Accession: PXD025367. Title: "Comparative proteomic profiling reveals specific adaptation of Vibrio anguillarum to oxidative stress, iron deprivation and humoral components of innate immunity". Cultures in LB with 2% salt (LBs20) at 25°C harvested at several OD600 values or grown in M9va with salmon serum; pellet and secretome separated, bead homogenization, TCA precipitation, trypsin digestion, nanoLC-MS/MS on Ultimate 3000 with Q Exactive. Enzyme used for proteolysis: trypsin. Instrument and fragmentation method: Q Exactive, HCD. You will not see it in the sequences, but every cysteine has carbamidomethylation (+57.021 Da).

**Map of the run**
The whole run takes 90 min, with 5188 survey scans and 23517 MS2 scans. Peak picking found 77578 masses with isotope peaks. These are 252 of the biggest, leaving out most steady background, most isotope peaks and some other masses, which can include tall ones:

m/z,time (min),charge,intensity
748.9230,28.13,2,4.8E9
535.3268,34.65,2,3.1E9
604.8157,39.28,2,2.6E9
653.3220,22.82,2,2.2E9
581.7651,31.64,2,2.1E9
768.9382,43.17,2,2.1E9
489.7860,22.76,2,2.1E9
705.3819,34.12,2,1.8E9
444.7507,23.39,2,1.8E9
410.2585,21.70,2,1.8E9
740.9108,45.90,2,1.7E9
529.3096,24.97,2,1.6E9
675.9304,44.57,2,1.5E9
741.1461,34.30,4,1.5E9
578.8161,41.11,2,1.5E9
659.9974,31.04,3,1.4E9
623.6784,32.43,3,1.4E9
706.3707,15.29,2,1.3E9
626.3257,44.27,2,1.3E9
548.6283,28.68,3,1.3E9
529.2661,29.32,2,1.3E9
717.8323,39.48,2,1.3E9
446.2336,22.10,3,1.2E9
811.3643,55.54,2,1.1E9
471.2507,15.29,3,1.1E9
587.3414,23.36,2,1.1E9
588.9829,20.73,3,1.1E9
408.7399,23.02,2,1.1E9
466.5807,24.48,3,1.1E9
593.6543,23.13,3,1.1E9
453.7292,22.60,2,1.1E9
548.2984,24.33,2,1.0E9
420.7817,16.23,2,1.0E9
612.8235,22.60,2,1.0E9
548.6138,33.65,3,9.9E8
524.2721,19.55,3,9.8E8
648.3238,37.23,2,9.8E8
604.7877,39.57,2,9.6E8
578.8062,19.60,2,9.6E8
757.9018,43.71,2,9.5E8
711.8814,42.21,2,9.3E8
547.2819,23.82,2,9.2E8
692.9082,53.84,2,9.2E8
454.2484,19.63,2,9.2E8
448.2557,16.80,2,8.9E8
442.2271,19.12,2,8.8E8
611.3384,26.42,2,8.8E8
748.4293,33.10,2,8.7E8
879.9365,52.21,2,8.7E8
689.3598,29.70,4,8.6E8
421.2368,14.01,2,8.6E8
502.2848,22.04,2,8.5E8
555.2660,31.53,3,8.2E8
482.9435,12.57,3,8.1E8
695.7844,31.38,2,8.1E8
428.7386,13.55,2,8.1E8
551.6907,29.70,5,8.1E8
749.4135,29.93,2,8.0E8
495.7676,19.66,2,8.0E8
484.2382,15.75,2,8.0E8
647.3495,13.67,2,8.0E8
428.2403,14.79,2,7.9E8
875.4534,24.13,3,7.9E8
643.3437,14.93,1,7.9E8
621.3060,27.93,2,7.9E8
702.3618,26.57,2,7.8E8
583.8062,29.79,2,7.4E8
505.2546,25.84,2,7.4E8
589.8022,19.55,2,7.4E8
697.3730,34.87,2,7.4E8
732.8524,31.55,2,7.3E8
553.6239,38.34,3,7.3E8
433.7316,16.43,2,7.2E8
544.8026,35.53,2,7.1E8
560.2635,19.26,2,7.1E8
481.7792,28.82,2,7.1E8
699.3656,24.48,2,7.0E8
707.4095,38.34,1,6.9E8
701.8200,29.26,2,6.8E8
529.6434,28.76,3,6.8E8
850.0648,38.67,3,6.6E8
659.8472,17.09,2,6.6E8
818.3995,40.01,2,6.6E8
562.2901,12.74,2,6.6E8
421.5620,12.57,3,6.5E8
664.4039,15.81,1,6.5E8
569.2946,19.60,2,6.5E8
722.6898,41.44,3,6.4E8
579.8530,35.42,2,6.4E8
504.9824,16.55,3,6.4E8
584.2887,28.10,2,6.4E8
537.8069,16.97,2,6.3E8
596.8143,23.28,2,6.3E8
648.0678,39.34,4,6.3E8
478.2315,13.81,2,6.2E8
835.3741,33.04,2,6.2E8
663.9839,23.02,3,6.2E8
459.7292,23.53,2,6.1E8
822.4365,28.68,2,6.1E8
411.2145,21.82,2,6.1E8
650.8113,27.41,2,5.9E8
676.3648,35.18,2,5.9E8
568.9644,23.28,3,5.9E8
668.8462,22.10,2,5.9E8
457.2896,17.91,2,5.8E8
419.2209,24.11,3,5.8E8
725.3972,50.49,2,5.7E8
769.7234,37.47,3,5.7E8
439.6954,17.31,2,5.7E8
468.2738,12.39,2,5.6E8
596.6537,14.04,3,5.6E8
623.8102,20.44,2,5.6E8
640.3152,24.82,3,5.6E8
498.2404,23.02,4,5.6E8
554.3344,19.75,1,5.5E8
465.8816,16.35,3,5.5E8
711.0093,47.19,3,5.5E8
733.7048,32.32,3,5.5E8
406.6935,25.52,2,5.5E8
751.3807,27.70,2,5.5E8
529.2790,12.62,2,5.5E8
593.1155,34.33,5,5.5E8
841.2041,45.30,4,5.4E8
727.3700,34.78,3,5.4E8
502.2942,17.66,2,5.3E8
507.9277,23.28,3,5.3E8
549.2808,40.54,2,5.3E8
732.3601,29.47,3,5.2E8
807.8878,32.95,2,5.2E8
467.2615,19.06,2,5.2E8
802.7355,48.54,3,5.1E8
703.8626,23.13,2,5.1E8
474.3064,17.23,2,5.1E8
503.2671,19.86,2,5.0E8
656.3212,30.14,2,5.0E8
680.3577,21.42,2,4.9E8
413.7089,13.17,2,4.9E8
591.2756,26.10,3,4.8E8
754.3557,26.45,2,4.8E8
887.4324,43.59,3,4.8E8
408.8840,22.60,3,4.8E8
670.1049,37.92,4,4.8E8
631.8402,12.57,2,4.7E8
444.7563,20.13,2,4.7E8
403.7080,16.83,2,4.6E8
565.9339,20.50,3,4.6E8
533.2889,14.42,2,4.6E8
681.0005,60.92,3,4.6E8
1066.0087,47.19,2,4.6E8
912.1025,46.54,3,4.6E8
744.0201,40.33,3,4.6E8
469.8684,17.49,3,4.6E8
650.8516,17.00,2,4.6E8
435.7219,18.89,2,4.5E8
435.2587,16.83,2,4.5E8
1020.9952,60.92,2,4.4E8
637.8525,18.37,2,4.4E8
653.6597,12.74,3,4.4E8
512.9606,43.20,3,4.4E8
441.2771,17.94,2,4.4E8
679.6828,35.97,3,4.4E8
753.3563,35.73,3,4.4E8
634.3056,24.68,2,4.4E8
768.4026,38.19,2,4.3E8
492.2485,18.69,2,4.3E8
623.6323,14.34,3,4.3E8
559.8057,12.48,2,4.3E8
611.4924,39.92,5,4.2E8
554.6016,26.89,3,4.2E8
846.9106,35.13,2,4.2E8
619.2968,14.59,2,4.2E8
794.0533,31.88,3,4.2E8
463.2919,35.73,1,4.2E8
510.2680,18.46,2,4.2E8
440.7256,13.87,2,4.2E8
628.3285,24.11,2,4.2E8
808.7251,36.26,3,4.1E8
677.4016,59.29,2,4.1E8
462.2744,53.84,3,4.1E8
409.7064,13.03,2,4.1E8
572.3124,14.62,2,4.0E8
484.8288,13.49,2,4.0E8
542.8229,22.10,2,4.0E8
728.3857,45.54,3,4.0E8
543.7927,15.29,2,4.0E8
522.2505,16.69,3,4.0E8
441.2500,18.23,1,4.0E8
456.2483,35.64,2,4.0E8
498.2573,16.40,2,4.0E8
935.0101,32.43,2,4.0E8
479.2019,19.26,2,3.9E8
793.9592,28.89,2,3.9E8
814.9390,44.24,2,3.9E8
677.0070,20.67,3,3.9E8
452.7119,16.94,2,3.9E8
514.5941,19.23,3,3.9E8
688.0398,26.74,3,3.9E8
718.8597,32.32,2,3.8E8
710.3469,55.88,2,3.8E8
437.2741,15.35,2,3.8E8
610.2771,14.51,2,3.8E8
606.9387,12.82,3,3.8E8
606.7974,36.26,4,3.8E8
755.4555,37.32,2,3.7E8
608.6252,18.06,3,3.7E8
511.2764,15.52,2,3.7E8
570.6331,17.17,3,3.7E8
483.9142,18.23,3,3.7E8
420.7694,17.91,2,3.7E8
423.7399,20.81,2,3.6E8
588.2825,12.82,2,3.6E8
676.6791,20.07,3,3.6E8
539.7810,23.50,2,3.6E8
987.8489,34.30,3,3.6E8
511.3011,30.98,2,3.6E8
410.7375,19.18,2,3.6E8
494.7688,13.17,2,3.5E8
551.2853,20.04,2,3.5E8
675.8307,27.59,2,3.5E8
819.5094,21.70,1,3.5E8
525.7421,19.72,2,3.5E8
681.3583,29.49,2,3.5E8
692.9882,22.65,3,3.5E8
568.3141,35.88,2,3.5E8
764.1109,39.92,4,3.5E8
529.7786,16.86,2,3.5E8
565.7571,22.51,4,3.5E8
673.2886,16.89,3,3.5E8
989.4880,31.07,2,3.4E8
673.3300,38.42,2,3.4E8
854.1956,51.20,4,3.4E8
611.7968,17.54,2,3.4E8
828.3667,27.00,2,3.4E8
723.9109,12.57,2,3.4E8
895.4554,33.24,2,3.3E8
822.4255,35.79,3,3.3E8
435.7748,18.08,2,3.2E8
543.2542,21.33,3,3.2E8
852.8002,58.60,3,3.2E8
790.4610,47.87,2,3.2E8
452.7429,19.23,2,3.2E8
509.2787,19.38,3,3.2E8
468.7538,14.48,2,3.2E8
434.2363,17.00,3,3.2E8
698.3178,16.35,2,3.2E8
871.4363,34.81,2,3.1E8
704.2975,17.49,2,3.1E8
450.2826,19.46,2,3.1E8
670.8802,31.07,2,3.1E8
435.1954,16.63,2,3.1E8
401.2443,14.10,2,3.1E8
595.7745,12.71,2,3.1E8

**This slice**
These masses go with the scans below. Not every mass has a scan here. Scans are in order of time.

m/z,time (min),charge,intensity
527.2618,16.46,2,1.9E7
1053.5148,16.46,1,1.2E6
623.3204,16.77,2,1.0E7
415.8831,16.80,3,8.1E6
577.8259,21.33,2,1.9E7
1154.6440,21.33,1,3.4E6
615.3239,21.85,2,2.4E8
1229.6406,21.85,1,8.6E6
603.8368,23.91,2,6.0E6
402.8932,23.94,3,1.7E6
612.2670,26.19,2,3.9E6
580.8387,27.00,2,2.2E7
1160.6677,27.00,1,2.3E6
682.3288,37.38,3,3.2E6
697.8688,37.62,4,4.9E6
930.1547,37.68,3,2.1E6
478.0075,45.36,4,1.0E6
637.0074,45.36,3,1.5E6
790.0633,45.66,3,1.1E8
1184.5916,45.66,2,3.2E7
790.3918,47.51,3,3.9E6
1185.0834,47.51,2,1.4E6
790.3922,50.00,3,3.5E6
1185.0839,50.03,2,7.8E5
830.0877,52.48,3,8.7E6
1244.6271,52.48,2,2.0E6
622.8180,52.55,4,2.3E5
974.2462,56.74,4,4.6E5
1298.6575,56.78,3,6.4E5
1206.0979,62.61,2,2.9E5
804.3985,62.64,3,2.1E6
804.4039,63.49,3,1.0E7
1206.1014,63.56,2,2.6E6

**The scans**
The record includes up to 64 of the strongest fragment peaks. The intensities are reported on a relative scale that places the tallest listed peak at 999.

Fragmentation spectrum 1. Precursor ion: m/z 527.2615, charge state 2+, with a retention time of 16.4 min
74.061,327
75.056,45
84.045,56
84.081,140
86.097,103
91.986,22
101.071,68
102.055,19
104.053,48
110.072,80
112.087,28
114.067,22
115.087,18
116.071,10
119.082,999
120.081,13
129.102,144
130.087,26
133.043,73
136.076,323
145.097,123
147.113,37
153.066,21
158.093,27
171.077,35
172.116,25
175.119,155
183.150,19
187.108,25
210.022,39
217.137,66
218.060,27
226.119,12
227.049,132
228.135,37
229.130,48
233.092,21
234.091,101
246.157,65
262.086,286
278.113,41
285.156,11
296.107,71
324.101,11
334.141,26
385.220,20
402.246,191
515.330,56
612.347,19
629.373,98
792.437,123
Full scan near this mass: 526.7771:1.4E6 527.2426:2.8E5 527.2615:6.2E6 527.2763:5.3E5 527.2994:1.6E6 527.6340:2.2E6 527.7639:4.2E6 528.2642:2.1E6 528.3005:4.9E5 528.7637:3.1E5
Shortlist:
1. TCYNIGVAR (99%)
Identified fragments: 74.06: a1, 86.10: imm L/I, 112.09: imm R-NH3, 133.04: imm C(cam), 136.08: imm Y, 158.09: y1-NH3, 175.12: y1, 228.14: int NI, 229.13: y2-NH3, 234.09: a2, 246.16: y2, 262.09: b2, 278.11: int YN, 285.16: int NIG, 296.11: int CY-CO, 324.10: int CY, 385.22: y4-NH3, 402.25: y4, 515.33: y5, 612.35: y6-NH3, 629.37: y6, 792.44: y7

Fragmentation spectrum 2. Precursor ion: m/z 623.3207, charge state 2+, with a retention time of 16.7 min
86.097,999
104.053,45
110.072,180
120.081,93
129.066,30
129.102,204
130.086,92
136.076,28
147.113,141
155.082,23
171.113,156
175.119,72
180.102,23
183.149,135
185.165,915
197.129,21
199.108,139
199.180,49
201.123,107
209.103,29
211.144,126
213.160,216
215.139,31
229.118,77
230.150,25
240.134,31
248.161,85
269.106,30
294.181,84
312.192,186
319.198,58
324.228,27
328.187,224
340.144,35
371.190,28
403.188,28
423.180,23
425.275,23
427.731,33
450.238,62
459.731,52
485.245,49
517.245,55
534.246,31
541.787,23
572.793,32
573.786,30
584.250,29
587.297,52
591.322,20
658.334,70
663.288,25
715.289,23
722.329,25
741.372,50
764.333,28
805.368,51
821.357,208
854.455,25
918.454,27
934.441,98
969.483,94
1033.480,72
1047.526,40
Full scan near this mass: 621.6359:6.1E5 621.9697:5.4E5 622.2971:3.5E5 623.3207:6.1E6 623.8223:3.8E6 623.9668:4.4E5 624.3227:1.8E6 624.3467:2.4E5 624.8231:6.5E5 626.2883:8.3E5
Shortlist:
1. VIDLM(ox)AHMATK (99%)
Identified fragments: 86.10: imm L/I, 104.05: imm M, 110.07: imm H, 129.10: y1-H2O, 130.09: y1-NH3, 147.11: y1, 185.17: a2, 201.12: int ID-CO, 209.10: int AH, 213.16: b2, 229.12: int ID, 230.15: y2-H2O, 248.16: y2, 269.11: int HM, 319.20: y3, 328.19: b3, 340.14: int AHM, 371.19: y7-CH4SO^2, 403.19: y7^2, 427.73: y8-CH4SO^2, 450.24: y4, 459.73: y8^2, 485.25: y9-CH4SO^2, 517.25: y9^2, 541.79: y10-CH4SO^2, 573.79: y10^2, 587.30: y5, 591.32: precursor-CH4SO^2, 658.33: y6, 741.37: y7-CH4SO, 805.37: y7, 854.46: y8-CH4SO, 918.45: y8, 969.48: y9-CH4SO, 1033.48: y9

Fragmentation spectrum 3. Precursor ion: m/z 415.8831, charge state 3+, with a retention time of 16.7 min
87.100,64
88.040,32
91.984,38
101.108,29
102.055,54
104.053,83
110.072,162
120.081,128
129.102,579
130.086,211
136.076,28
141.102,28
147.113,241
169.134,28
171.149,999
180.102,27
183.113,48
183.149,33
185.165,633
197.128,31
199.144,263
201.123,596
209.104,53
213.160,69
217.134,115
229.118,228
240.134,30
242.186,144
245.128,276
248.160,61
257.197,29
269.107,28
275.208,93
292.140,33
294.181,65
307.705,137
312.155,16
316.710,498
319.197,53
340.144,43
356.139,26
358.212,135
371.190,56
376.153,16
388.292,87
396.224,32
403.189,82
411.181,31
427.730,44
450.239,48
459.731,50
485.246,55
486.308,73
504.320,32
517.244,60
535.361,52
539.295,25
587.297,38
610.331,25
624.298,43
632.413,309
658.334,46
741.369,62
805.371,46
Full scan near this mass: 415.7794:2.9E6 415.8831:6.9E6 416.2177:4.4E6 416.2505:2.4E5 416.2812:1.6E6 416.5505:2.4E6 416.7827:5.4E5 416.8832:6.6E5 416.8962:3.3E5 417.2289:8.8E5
Same neutral mass as scan 2, in a different charge state and at about the same time. Shared peaks include that scan's y3, y4, y5, y6, y7, y7^2, y8^2 and y9^2.
Shortlist:
1. VIDLM(ox)AHMATK (99%)
Identified fragments: 88.04: imm D, 101.11: imm K, 104.05: imm M, 110.07: imm H, 129.10: y1-H2O, 130.09: y1-NH3, 147.11: y1, 185.17: a2, 213.16: b2, 248.16: y2, 319.20: y3, 340.14: int AHM, 356.14: int M(ox)AH, 371.19: y7-CH4SO^2, 376.15: int DLM(ox), 403.19: y7^2, 411.18: int AHMA, 427.73: y8-CH4SO^2, 450.24: y4, 459.73: y8^2, 485.25: y9-CH4SO^2, 517.24: y9^2, 587.30: y5, 658.33: y6, 741.37: y7-CH4SO, 805.37: y7

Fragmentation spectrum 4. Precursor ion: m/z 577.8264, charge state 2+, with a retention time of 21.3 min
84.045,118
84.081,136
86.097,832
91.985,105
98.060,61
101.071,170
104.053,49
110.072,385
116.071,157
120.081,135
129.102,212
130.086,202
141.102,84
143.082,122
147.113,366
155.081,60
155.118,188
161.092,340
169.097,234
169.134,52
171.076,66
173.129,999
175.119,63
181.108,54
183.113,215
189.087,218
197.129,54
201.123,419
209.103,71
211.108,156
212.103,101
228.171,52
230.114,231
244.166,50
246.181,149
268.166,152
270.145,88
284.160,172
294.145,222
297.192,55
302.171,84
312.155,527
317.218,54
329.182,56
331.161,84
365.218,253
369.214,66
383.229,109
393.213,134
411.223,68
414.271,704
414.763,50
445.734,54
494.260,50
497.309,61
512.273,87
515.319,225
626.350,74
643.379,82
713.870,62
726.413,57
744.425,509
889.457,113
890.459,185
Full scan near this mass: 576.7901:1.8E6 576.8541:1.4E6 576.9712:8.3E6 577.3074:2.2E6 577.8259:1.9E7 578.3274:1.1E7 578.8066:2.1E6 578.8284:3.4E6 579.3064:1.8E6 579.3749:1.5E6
Shortlist:
1. (pyro)-QVTVTQTPAVK (99%)
Identified fragments: 84.05: a1, 84.08: imm K-NH3, 101.07: imm Q, 129.10: y1-H2O, 130.09: y1-NH3, 147.11: y1, 183.11: a2, 211.11: b2, 228.17: y2-H2O, 246.18: y2, 268.17: int PAV, 270.15: int TPA, 284.16: a3, 294.15: b3-H2O, 302.17: int TVT, 312.16: b3, 317.22: y3, 329.18: int VTQ, 331.16: int TQT, 369.21: int TPAV, 383.23: a4, 393.21: b4-H2O, 411.22: b4, 414.27: y4, 494.26: b5-H2O, 497.31: y5-H2O, 512.27: b5, 515.32: y5, 626.35: y6-NH3, 643.38: y6, 726.41: y7-H2O, 744.43: y7

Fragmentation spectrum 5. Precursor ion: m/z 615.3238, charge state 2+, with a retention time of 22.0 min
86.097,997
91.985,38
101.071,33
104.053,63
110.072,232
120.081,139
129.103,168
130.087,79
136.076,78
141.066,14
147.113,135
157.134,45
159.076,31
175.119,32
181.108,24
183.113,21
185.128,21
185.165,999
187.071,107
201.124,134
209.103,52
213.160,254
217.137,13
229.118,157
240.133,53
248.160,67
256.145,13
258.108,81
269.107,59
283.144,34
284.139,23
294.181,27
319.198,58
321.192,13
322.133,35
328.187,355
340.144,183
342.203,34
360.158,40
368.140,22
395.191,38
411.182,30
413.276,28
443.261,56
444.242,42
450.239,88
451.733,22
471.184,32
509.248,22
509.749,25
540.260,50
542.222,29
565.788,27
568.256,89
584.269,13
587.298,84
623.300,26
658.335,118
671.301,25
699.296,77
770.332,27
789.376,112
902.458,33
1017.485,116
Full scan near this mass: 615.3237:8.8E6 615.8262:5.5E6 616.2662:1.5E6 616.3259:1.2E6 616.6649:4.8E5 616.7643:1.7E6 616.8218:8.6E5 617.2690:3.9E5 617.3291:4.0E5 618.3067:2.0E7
Relative to scan 2, this peptide measures about 15.99 Da lighter. Shared peaks include that scan's b2, b3, y1, y2, y3, y4, y5 and y6. Moved by the same mass, divided by the ion's charge: scan 2's y7 to 789.38, y7^2 to 395.19, y8 to 902.46, y8^2 to 451.73, y9 to 1017.49.
Shortlist:
1. VIDLMAHMATK (99%)
Identified fragments: 86.10: imm L/I, 104.05: imm M, 110.07: imm H, 129.10: y1-H2O, 130.09: y1-NH3, 147.11: y1, 181.11: int AH-CO, 185.17: a2, 201.12: int ID-CO, 209.10: int AH, 213.16: b2, 229.12: int ID, 248.16: y2, 269.11: int HM, 319.20: y3, 328.19: b3, 340.14: int MAH, 342.20: int IDL, 360.16: int DLM, 395.19: y7^2, 411.18: int AHMA, 450.24: y4, 451.73: y8^2, 471.18: int MAHM, 509.25: y9^2, 509.75: y9^2+i, 565.79: y10^2, 587.30: y5, 658.34: y6, 789.38: y7, 902.46: y8, 1017.49: y9

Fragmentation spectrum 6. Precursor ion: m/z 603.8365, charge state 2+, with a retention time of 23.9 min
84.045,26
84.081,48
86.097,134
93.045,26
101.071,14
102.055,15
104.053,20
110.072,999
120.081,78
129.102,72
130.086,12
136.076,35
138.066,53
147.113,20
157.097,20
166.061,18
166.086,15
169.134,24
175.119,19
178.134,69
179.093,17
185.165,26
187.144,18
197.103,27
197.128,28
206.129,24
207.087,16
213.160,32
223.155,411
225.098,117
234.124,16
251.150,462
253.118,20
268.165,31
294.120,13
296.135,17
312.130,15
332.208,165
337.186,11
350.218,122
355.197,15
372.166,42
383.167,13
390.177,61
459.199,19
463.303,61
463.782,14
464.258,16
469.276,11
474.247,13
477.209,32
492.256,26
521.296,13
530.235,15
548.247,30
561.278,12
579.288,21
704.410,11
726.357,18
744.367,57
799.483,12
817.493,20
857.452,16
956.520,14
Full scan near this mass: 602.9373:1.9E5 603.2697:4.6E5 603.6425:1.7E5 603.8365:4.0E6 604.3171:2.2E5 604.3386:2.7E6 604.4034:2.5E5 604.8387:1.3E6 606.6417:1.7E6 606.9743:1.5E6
Shortlist:
1. HLVLPVASHSF (99%)
Identified fragments: 86.10: imm L/I, 110.07: imm H, 120.08: imm F, 166.09: y1, 169.13: int PV-CO, 185.17: int LV-CO, 197.10: int SH-CO, 197.13: int PV, 207.09: int SH-H2O, 213.16: int LV, 223.16: a2, 225.10: int SH, 251.15: b2, 253.12: y2, 268.17: int PVA, 294.12: int SHS-H2O, 296.14: int ASH, 312.13: int SHS, 332.21: b3-H2O, 350.22: b3, 355.20: int PVAS, 372.17: y3-H2O, 383.17: int ASHS, 390.18: y3, 459.20: y4-H2O, 463.30: b4, 477.21: y4, 492.26: int PVASH, 521.30: b10^2, 530.24: y5-H2O, 548.25: y5, 579.29: int PVASHS, 726.36: y7-H2O, 744.37: y7, 799.48: b8-H2O, 817.49: b8, 857.45: y8, 956.52: y9

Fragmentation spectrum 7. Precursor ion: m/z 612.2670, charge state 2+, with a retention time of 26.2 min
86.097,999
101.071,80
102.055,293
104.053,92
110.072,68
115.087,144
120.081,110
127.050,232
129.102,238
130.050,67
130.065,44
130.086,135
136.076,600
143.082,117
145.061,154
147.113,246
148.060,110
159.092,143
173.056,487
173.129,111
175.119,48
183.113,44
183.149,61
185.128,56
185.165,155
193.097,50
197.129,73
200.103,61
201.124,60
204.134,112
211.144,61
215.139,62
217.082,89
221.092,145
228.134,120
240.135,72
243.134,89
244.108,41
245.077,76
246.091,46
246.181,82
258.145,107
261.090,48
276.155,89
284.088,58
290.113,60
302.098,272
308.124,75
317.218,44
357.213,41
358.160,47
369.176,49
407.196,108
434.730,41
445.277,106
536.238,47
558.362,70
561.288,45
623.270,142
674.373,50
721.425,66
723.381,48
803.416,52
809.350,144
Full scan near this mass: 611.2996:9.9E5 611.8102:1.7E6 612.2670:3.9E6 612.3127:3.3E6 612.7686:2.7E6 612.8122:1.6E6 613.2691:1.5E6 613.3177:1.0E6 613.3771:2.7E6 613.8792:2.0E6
Shortlist:
1. GDELWSEMEK (99%)
Identified fragments: 86.10: imm L/I, 102.06: imm E, 104.05: imm M, 129.10: y1-H2O, 130.09: y1-NH3, 145.06: a2, 147.11: y1, 159.09: imm W, 173.06: b2, 215.14: int EL-CO, 217.08: int SE, 243.13: int EL, 245.08: int DE, 258.15: y2-H2O, 261.09: int EM, 276.16: y2, 284.09: b3-H2O, 302.10: b3, 358.16: int DEL, 407.20: y3, 536.24: y4, 623.27: y5, 809.35: y6

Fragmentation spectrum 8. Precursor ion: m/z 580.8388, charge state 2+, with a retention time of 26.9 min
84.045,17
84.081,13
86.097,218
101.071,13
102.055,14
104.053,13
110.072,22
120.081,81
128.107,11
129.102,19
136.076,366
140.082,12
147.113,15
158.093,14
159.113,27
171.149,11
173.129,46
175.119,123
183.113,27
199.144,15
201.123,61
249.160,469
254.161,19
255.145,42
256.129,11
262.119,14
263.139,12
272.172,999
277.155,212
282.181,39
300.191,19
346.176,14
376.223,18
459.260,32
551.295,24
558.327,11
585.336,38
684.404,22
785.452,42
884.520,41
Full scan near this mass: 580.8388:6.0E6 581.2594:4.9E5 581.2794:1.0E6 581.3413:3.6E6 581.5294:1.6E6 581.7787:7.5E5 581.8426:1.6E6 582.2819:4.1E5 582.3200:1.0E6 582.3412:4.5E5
Shortlist:
1. YIVTVVVDPR (99%)
Identified fragments: 86.10: imm L/I, 136.08: imm Y, 158.09: y1-NH3, 171.15: int VV-CO, 173.13: int VT-CO, 175.12: y1, 183.11: int VT-H2O, 199.14: int VV, 201.12: int VT, 249.16: a2, 254.16: y2-H2O, 255.15: y2-NH3, 272.17: y2, 277.16: b2, 282.18: int VTV-H2O, 300.19: int VTV, 376.22: b3, 459.26: b4-H2O, 558.33: b5-H2O, 585.34: y5, 684.40: y6, 785.45: y7, 884.52: y8

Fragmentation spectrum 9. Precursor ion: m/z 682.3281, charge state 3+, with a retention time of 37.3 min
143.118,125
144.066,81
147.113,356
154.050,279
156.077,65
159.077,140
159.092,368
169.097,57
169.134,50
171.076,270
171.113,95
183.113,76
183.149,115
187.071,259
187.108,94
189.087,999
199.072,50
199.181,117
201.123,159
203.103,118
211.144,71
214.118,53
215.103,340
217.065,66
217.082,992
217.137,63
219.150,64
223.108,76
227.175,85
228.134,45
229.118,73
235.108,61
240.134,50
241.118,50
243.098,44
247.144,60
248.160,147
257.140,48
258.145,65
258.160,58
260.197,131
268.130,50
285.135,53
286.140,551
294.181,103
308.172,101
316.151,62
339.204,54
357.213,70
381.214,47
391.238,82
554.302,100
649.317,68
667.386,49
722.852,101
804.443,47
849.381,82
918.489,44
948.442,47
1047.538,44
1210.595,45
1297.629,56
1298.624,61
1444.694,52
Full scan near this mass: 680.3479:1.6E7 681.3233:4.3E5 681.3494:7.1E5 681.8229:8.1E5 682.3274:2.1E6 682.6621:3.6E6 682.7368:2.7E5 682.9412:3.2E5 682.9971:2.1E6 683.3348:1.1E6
Shortlist:
1. SEVDAVFSYENHLYMIK (99%)
Identified fragments: 147.11: y1, 189.09: a2, 199.07: b2-H2O, 217.08: b2, 260.20: y2, 286.14: int VDA, 316.15: b3, 391.24: y3, 554.30: y4, 649.32: y10^2, 667.39: y5, 722.85: y11^2, 804.44: y6, 918.49: y7, 1047.54: y8, 1210.60: y9, 1297.63: y10, 1298.62: y10+i, 1444.69: y11

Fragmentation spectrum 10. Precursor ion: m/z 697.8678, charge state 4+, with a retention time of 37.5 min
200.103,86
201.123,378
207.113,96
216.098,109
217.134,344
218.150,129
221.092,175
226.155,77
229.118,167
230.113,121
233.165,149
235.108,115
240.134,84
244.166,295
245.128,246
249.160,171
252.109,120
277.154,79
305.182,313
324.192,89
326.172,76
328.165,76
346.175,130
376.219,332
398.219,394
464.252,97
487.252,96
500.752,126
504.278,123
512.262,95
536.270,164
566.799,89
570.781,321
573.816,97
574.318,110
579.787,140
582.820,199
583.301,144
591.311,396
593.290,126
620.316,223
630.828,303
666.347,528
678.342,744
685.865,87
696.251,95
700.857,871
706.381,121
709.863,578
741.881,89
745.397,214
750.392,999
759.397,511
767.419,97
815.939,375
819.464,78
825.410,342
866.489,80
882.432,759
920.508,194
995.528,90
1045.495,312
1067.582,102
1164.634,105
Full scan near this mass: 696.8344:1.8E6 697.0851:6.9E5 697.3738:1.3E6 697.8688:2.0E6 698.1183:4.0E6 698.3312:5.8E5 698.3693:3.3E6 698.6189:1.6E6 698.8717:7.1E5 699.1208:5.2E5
Shortlist:
1. FIHNALAVEHQASVIIYGFSSQASAK (99%)
Identified fragments: 200.10: int QA, 201.12: y2-NH3, 207.11: int FS-CO, 216.10: int SQ, 218.15: y2, 221.09: int YG, 229.12: int VE, 230.11: int ASA, 233.17: a2, 235.11: int FS, 249.16: int IY-CO, 252.11: int HN, 277.15: int IY, 305.18: y3, 376.22: y4, 398.22: b3, 487.25: y5-NH3, 504.28: y5, 512.26: b4, 566.80: b10^2, 583.30: b5, 591.31: y6, 630.83: b11^2, 666.35: b12^2, 678.34: y7, 685.87: y13^2, 700.86: b13-H2O^2, 709.86: b13^2, 750.39: b7-NH3, 759.40: b14^2, 767.42: b7, 815.94: b15^2, 825.41: y8, 866.49: b8, 882.43: y9, 995.53: b9, 1045.50: y10

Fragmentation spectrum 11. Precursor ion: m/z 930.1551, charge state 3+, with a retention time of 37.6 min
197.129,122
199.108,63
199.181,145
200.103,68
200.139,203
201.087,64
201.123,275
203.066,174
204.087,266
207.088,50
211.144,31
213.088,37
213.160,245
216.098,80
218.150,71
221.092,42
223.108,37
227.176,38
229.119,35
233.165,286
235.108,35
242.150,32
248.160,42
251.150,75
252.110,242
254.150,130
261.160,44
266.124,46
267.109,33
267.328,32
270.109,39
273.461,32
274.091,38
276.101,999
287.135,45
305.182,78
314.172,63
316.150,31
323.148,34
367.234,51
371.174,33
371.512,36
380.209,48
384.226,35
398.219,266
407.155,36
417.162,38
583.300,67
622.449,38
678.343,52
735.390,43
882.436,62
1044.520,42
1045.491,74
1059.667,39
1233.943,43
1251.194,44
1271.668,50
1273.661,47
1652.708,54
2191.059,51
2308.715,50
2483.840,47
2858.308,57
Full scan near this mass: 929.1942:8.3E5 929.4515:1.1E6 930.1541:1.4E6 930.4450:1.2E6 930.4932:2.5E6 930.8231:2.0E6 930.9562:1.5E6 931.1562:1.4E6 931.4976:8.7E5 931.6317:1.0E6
Same neutral mass as scan 10, in a different charge state and at about the same time. The peaks in common include that scan's b3, b5, y2, y3, y7, y9 and y10.
Shortlist:
1. FIHNALAVEHQASVIIYGFSSQASAK (90%)
Identified fragments: 200.14: y2-H2O, 201.12: y2-NH3, 218.15: y2, 233.17: a2, 261.16: b2, 287.14: int QAS, 305.18: y3, 323.15: int HNA, 380.21: b3-H2O, 398.22: b3, 583.30: b5, 678.34: y7, 882.44: y9, 1045.49: y10, 1271.67: y12

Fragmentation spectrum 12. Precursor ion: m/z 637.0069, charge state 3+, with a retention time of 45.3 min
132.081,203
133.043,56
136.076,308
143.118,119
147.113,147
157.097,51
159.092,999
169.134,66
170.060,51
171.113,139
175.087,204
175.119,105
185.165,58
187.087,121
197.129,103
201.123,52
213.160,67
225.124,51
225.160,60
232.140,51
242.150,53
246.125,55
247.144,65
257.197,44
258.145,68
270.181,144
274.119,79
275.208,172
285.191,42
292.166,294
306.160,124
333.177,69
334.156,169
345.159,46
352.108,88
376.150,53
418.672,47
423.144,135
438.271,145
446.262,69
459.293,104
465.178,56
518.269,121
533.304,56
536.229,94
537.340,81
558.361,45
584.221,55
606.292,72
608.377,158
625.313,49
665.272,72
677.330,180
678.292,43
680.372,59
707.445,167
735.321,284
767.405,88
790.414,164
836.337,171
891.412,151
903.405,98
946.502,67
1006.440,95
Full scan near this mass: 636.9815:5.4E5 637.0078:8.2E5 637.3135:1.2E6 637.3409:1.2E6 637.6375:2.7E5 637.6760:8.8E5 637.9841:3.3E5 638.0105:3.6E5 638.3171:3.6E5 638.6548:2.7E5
Shortlist:
1. KYFWYDWIVAVYKK (99%)
Identified fragments: 136.08: imm Y, 147.11: y1, 159.09: imm W, 257.20: y2-H2O, 270.18: int VAV, 275.21: y2, 292.17: b2, 438.27: y3, 465.18: int WYD, 537.34: y4, 608.38: y5, 625.31: b4, 707.45: y6, 903.41: b6
Probably mixed in: CAHALENGLGVIACIGEK, charge 3, m/z 637.99; its peaks: 333.18: y3, 446.26: y4, 606.29: y5, 677.33: y6, 790.41: y7, 946.50: y9

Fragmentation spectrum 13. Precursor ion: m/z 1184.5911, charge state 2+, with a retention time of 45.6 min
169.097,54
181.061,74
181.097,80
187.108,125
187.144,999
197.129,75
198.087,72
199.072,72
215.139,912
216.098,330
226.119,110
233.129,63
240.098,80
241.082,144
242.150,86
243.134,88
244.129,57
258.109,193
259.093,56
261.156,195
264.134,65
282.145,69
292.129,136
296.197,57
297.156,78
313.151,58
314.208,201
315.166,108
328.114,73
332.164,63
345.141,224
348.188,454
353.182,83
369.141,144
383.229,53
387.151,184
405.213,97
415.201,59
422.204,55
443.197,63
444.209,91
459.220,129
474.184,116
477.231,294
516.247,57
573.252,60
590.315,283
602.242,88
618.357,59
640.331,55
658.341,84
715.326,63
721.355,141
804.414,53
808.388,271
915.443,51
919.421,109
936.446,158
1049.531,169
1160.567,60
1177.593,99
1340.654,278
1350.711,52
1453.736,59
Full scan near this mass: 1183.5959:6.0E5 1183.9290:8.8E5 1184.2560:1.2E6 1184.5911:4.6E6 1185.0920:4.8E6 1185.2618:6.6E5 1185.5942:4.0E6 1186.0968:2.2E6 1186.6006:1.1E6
Shortlist:
1. TIVSQEEQIYQLQSMLESNK (99%)
Identified fragments: 169.10: int VS-H2O, 187.11: int VS, 187.14: a2, 197.13: b2-H2O, 198.09: int SQ-H2O, 215.14: b2, 216.10: int SQ, 240.10: int QE-H2O, 241.08: int EE-H2O, 242.15: int QI, 243.13: int LE, 244.13: y2-NH3, 258.11: int QE, 259.09: int EE, 261.16: y2, 264.13: int YQ-CO, 292.13: int YQ, 296.20: b3-H2O, 297.16: int VSQ-H2O, 314.21: b3, 315.17: int VSQ, 332.16: int SML, 345.14: int SQE, 348.19: y3, 369.14: int QEE-H2O, 383.23: b4-H2O, 387.15: int QEE, 405.21: int QIY, 444.21: int VSQE, 459.22: y4-H2O, 474.18: int SQEE, 477.23: y4, 590.32: y5, 640.33: b6-H2O, 658.34: b6, 721.36: y6, 808.39: y7, 915.44: b8, 919.42: y8-NH3, 936.45: y8, 1049.53: y9, 1160.57: y10-NH3, 1177.59: y10, 1340.65: y11, 1453.74: y12

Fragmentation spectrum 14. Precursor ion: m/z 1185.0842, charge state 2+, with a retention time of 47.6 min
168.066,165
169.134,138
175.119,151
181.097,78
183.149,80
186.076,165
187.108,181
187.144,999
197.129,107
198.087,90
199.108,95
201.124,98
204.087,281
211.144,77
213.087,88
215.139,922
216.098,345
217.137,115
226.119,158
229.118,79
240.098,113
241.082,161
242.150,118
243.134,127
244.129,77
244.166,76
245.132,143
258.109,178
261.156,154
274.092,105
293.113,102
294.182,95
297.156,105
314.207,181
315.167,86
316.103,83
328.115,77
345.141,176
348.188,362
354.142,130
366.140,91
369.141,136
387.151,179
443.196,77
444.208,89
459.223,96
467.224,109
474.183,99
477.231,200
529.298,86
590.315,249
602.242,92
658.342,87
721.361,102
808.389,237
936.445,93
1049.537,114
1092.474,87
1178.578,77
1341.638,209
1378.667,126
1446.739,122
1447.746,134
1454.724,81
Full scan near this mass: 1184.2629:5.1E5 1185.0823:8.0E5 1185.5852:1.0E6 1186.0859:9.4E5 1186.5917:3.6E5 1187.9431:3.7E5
Against scan 13, this peptide measures about 0.99 Da heavier. Shared peaks include that scan's y2, y3, y4, y5, y6, y7, y8 and y9. Shifted by that mass: scan 13's y10 to 1178.58, y11 to 1341.64, y12 to 1454.72.
Shortlist:
1. TIVSQEEQIYQ(deam)LQSMLESNK (99%)
Identified fragments: 187.11: int VS, 187.14: a2, 197.13: b2-H2O, 198.09: int SQ-H2O, 215.14: b2, 216.10: int SQ, 217.14: int ML-CO, 240.10: int QE-H2O, 242.15: int QI, 243.13: int Q(deam)L, 244.13: y2-NH3, 245.13: int ML, 258.11: int QE, 261.16: y2, 293.11: int YQ(deam), 297.16: int VSQ-H2O, 314.21: b3, 315.17: int VSQ, 345.14: int SQE, 348.19: y3, 369.14: int QEE-H2O, 387.15: int QEE, 444.21: int VSQE, 459.22: y4-H2O, 474.18: int SQEE, 477.23: y4, 529.30: b5, 590.32: y5, 658.34: b6, 721.36: y6, 808.39: y7, 936.45: y8, 1049.54: y9, 1178.58: y10, 1341.64: y11, 1454.72: y12

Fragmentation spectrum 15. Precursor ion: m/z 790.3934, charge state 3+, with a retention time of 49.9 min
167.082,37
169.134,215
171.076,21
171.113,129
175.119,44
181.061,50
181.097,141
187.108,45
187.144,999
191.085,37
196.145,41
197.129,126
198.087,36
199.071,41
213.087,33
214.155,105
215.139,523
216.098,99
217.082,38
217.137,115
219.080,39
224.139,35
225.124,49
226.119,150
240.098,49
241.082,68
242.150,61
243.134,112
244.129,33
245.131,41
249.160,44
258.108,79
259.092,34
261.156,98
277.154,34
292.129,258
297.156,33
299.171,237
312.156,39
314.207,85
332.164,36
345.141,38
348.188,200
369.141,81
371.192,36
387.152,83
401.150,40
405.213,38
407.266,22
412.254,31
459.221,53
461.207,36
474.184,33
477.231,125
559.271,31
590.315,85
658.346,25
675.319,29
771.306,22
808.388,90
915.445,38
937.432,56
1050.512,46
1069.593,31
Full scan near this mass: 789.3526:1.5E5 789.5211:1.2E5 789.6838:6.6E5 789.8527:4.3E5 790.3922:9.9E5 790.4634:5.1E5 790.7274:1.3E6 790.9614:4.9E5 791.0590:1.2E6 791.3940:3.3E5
Same neutral mass as scan 14, in a different charge state, but 2 min later. A modification may sit on another residue here, which would move the fragments between the two sites. The peaks in common include scan 14's b2, b3, b6, y2, y3, y4, y5 and y7.
Shortlist:
1. TIVSQEEQIYQLQ(deam)SMLESNK (99%)
Identified fragments: 187.11: int VS, 187.14: a2, 191.09: int SM-CO, 197.13: b2-H2O, 198.09: int SQ-H2O, 199.07: int Q(deam)S-H2O, 214.16: int QI-CO, 215.14: b2, 216.10: int SQ, 217.08: int Q(deam)S, 217.14: int ML-CO, 219.08: int SM, 240.10: int QE-H2O, 241.08: int EE-H2O, 242.15: int QI, 243.13: int LQ(deam), 244.13: y2-NH3, 245.13: int ML, 249.16: int IY-CO, 258.11: int QE, 259.09: int EE, 261.16: y2, 277.15: int IY, 292.13: int YQ, 314.21: b3, 332.16: int SML, 345.14: int SQE, 348.19: y3, 369.14: int QEE-H2O, 371.19: int EQI, 387.15: int QEE, 405.21: int QIY, 459.22: y4-H2O, 461.21: int LQ(deam)SM, 474.18: int SQEE, 477.23: y4, 590.32: y5, 658.35: b6, 808.39: y7, 915.45: b8, 937.43: y8, 1050.51: y9

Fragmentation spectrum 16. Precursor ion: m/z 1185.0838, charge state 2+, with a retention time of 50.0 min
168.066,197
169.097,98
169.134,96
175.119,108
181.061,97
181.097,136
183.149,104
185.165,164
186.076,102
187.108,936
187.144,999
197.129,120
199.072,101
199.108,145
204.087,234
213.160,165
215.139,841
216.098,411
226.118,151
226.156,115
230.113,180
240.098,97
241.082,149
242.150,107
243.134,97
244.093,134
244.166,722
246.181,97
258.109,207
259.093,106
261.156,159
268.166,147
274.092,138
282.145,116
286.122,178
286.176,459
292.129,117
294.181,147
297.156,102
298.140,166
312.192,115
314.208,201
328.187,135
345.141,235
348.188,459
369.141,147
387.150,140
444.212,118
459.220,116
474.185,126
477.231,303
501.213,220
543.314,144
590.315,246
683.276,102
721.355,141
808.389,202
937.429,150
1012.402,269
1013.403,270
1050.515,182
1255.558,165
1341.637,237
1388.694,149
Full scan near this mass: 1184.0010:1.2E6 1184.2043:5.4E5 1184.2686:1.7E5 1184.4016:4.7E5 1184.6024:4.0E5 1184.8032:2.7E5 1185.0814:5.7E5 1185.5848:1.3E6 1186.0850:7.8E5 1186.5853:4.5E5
Same precursor as scan 14, but 2 min later. A modification may sit on another residue here, which would move the fragments between the two sites. Recurring here: that scan's b3, y2, y3, y4, y5, y6, y7 and y11.
Shortlist:
1. TIVSQEEQIYQLQ(deam)SMLESNK (99%)
Identified fragments: 187.14: a2, 197.13: b2-H2O, 215.14: b2, 261.16: y2, 314.21: b3, 345.14: int SQE, 348.19: y3, 369.14: int QEE-H2O, 387.15: int QEE, 444.21: int VSQE, 459.22: y4-H2O, 474.19: int SQEE, 477.23: y4, 590.32: y5, 721.36: y6, 808.39: y7, 937.43: y8, 1050.52: y9, 1341.64: y11

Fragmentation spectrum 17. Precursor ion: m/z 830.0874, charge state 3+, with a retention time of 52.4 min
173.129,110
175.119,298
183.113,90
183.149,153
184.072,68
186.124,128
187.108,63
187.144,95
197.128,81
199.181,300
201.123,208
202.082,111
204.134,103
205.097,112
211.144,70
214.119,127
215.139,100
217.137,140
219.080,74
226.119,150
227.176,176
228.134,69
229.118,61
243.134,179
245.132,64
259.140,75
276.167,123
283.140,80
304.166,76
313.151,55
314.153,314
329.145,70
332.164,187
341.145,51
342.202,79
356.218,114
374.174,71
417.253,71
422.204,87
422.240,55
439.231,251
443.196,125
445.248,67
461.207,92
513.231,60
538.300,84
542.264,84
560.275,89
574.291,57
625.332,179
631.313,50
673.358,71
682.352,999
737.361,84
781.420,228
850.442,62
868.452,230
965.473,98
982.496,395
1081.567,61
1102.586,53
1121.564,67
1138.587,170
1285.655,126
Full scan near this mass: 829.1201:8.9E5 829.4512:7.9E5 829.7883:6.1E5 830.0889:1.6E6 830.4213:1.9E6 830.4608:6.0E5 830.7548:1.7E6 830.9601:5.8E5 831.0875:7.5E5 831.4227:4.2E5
Shortlist:
1. LSMIEVATDGSVFGVNSVGSVYTR (99%)
Identified fragments: 173.13: a2, 175.12: y1, 183.11: b2-H2O, 184.07: int NS-H2O, 186.12: int VN-CO, 187.11: int SV, 201.12: b2, 202.08: int NS, 205.10: int FG, 214.12: int VN, 215.14: int IE-CO, 217.14: int MI-CO, 219.08: int SM, 229.12: int EV, 243.13: int IE, 245.13: int MI, 259.14: y2-NH3, 276.17: y2, 304.17: a3, 314.15: b3-H2O, 332.16: b3, 342.20: int IEV, 374.17: int MIE, 417.25: a4, 422.20: y3-NH3, 439.23: y3, 445.25: b4, 461.21: int SMIE, 538.30: y4, 574.29: b5, 625.33: y5, 673.36: b6, 682.35: y6, 781.42: y7, 850.44: y8-H2O, 868.45: y8, 965.47: y9-NH3, 982.50: y9, 1081.57: y10, 1121.56: y11-NH3, 1138.59: y11, 1285.66: y12

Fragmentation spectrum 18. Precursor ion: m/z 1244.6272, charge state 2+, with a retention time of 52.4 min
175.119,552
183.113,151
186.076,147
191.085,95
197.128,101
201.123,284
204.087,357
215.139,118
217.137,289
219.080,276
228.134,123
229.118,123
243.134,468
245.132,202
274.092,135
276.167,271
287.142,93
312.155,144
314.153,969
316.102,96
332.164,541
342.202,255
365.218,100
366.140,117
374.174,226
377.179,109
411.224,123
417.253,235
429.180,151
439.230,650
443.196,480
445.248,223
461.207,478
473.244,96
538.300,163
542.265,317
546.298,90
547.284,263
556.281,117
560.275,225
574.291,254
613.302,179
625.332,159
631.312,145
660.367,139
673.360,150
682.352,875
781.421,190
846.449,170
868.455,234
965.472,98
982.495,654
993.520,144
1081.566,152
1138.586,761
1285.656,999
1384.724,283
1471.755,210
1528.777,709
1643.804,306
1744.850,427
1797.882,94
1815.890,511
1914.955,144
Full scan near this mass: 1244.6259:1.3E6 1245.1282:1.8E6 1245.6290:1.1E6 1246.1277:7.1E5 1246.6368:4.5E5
The same neutral mass as scan 17, at another charge and at about the same time. The peaks in common include that scan's y5, y6, y7, y8, y9, y10, y11 and y12.
Shortlist:
1. LSMIEVATDGSVFGVNSVGSVYTR (99%)
Identified fragments: 175.12: y1, 183.11: b2-H2O, 191.09: int SM-CO, 201.12: b2, 215.14: int IE-CO, 217.14: int MI-CO, 219.08: int SM, 229.12: int EV, 243.13: int IE, 245.13: int MI, 276.17: y2, 314.15: b3-H2O, 332.16: b3, 342.20: int IEV, 374.17: int MIE, 417.25: a4, 439.23: y3, 445.25: b4, 461.21: int SMIE, 473.24: int MIEV, 538.30: y4, 546.30: a5, 556.28: b5-H2O, 574.29: b5, 625.33: y5, 673.36: b6, 682.35: y6, 781.42: y7, 868.46: y8, 965.47: y9-NH3, 982.50: y9, 1081.57: y10, 1138.59: y11, 1285.66: y12, 1384.72: y13, 1471.76: y14, 1528.78: y15, 1643.80: y16, 1744.85: y17, 1797.88: y18-H2O, 1815.89: y18, 1914.96: y19

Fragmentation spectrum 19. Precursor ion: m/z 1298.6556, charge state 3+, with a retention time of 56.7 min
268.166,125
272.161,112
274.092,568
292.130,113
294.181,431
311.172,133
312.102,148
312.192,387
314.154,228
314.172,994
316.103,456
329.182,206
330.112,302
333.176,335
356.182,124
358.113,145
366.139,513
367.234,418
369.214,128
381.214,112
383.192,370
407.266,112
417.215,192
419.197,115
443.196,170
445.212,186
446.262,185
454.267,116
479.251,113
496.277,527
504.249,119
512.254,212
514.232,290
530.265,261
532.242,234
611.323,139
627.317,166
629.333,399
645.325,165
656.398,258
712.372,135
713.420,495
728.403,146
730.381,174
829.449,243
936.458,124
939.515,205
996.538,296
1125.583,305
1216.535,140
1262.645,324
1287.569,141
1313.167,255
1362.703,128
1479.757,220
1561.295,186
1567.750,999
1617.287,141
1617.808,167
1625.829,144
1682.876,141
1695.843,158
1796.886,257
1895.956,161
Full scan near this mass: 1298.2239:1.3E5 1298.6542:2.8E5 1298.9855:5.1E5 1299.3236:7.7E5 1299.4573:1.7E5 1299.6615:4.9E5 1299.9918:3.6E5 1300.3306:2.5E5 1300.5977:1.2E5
Shortlist:
1. ALEMSLQYSFVTPLTSMVVTKPETDEGPEGPLIADK (99%)
Identified fragments: 268.17: int GPL, 292.13: int QY, 294.18: int TPL-H2O, 311.17: int SLQ-H2O, 312.19: int TPL, 314.17: b3, 329.18: int SLQ, 333.18: y3, 417.22: a4, 419.20: int TSMV, 445.21: b4, 446.26: y4, 504.25: a5, 514.23: b5-H2O, 530.27: int PLTSM, 532.24: b5, 627.32: b6-H2O, 629.33: int PLTSMV, 645.33: b6, 656.40: y6, 713.42: y7, 936.46: b8, 939.52: y9, 996.54: y10, 1125.58: y11, 1262.65: y24^2, 1313.17: y25^2, 1362.70: y26^2, 1479.76: y28^2, 1561.30: y29^2, 1567.75: y15, 1695.84: y16, 1796.89: y17, 1895.96: y18

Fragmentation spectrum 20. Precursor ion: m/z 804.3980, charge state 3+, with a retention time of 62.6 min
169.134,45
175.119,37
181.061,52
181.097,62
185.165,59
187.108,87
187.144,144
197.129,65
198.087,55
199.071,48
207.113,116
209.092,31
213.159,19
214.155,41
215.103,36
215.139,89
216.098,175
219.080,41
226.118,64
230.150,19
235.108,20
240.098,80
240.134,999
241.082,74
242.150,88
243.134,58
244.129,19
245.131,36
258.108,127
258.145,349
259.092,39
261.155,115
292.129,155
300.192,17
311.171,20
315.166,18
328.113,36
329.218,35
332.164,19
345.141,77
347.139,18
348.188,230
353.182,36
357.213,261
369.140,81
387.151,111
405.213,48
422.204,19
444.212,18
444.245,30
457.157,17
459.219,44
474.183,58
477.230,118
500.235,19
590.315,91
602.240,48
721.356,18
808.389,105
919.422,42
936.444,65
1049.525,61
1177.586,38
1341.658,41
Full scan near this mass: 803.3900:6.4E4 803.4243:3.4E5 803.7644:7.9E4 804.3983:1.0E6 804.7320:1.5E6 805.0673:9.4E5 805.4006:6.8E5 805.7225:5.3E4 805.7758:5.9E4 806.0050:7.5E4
Compared with scan 13, the neutral mass is about 43.00 Da heavier. Recurring here: that scan's y3, y4, y5, y6, y7, y8, y9 and y10. Shifted by that mass: that scan's b2 to 258.15, b3 to 357.21.
Shortlist:
1. (carb)-TIVSQEEQIYQLQSMLESNK (90%)
Identified fragments: 185.17: int IV-CO, 187.11: int VS, 198.09: int SQ-H2O, 213.16: int IV, 214.16: int QI-CO, 215.14: int LE-CO, 216.10: int SQ, 219.08: int SM, 230.15: a2, 240.10: int QE-H2O, 240.13: b2-H2O, 241.08: int EE-H2O, 242.15: int QI, 243.13: int LE, 244.13: y2-NH3, 245.13: int ML, 258.11: int QE, 258.15: b2, 259.09: int EE, 261.16: y2, 292.13: int YQ, 300.19: int IVS, 315.17: int VSQ, 329.22: a3, 332.16: int SML, 345.14: int SQE, 347.14: int QSM, 348.19: y3, 357.21: b3, 369.14: int QEE-H2O, 387.15: int QEE, 405.21: int QIY, 444.21: int VSQE, 444.25: b4, 459.22: y4-H2O, 474.18: int SQEE, 477.23: y4, 500.24: int EEQI, 590.32: y5, 721.36: y6, 808.39: y7, 919.42: y8-NH3, 936.44: y8, 1049.53: y9, 1177.59: y10

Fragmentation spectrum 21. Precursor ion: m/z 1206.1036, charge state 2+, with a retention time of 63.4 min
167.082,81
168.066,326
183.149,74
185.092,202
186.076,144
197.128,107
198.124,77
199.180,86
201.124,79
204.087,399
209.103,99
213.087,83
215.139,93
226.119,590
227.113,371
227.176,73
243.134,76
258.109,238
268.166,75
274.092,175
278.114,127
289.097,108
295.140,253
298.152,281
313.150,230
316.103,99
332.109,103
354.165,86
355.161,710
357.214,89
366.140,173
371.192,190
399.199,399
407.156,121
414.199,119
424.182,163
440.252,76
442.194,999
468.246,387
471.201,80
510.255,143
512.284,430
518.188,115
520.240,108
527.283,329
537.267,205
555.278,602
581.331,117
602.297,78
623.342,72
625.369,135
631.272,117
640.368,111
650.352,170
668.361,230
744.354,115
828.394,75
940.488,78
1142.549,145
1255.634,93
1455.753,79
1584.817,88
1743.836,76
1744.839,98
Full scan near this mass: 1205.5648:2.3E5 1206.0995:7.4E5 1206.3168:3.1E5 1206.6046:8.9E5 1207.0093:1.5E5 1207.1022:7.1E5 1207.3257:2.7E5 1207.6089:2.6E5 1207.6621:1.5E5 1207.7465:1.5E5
Shortlist:
1. SPQELLCGASLISDEWILTAAH (99%)
Identified fragments: 167.08: b2-H2O, 185.09: b2, 197.13: int LT-H2O, 198.12: int PQ-CO, 199.18: int LL-CO, 201.12: int SL, 209.10: y2-H2O, 215.14: int LT, 226.12: int PQ, 227.11: y2, 227.18: int LL, 243.13: int EL, 258.11: int QE, 289.10: int CGA, 295.14: b3-H2O, 298.15: y3, 313.15: b3, 332.11: int SDE, 355.16: int PQE, 357.21: int LTAA, 371.19: int QEL, 399.20: y4, 414.20: a4, 424.18: b4-H2O, 442.19: b4, 468.25: int PQEL, 512.28: y5, 518.19: int SDEW, 527.28: a5, 537.27: b5-H2O, 555.28: b5, 581.33: int PQELL, 625.37: y6, 640.37: a6, 650.35: b6-H2O, 668.36: b6, 828.39: b7, 940.49: y8, 1142.55: y10, 1255.63: y11, 1455.75: y13, 1743.84: y16, 1744.84: y16+i

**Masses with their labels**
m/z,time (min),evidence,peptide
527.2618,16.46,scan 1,TCYNIGVAR
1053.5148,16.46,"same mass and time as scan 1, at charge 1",TCYNIGVAR
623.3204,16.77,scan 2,VIDLM(ox)AHMATK
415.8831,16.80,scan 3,VIDLM(ox)AHMATK
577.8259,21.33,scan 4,(pyro)-QVTVTQTPAVK
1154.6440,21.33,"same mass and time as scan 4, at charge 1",(pyro)-QVTVTQTPAVK
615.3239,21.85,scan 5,VIDLMAHMATK
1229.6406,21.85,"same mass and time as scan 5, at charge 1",VIDLMAHMATK
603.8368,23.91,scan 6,HLVLPVASHSF
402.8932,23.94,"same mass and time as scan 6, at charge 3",HLVLPVASHSF
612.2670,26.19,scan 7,GDELWSEMEK
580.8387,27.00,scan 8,YIVTVVVDPR
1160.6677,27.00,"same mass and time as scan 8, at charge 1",YIVTVVVDPR
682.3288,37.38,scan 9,SEVDAVFSYENHLYMIK
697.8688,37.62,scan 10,FIHNALAVEHQASVIIYGFSSQASAK
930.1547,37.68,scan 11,FIHNALAVEHQASVIIYGFSSQASAK
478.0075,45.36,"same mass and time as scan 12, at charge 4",KYFWYDWIVAVYKK
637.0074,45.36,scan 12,KYFWYDWIVAVYKK
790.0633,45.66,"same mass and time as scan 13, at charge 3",TIVSQEEQIYQLQSMLESNK
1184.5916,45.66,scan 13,TIVSQEEQIYQLQSMLESNK
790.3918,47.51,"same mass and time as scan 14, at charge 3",TIVSQEEQIYQ(deam)LQSMLESNK
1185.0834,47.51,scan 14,TIVSQEEQIYQ(deam)LQSMLESNK
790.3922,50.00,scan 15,TIVSQEEQIYQLQ(deam)SMLESNK
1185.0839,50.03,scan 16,TIVSQEEQIYQLQ(deam)SMLESNK
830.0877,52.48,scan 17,LSMIEVATDGSVFGVNSVGSVYTR
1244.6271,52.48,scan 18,LSMIEVATDGSVFGVNSVGSVYTR
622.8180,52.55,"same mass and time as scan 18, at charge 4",LSMIEVATDGSVFGVNSVGSVYTR
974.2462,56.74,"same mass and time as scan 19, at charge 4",ALEMSLQYSFVTPLTSMVVTKPETDEGPEGPLIADK
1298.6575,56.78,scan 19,ALEMSLQYSFVTPLTSMVVTKPETDEGPEGPLIADK
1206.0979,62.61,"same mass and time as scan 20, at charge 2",(carb)-TIVSQEEQIYQLQSMLESNK
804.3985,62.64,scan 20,(carb)-TIVSQEEQIYQLQSMLESNK
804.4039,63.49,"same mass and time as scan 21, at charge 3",SPQELLCGASLISDEWILTAAH
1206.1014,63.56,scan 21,SPQELLCGASLISDEWILTAAH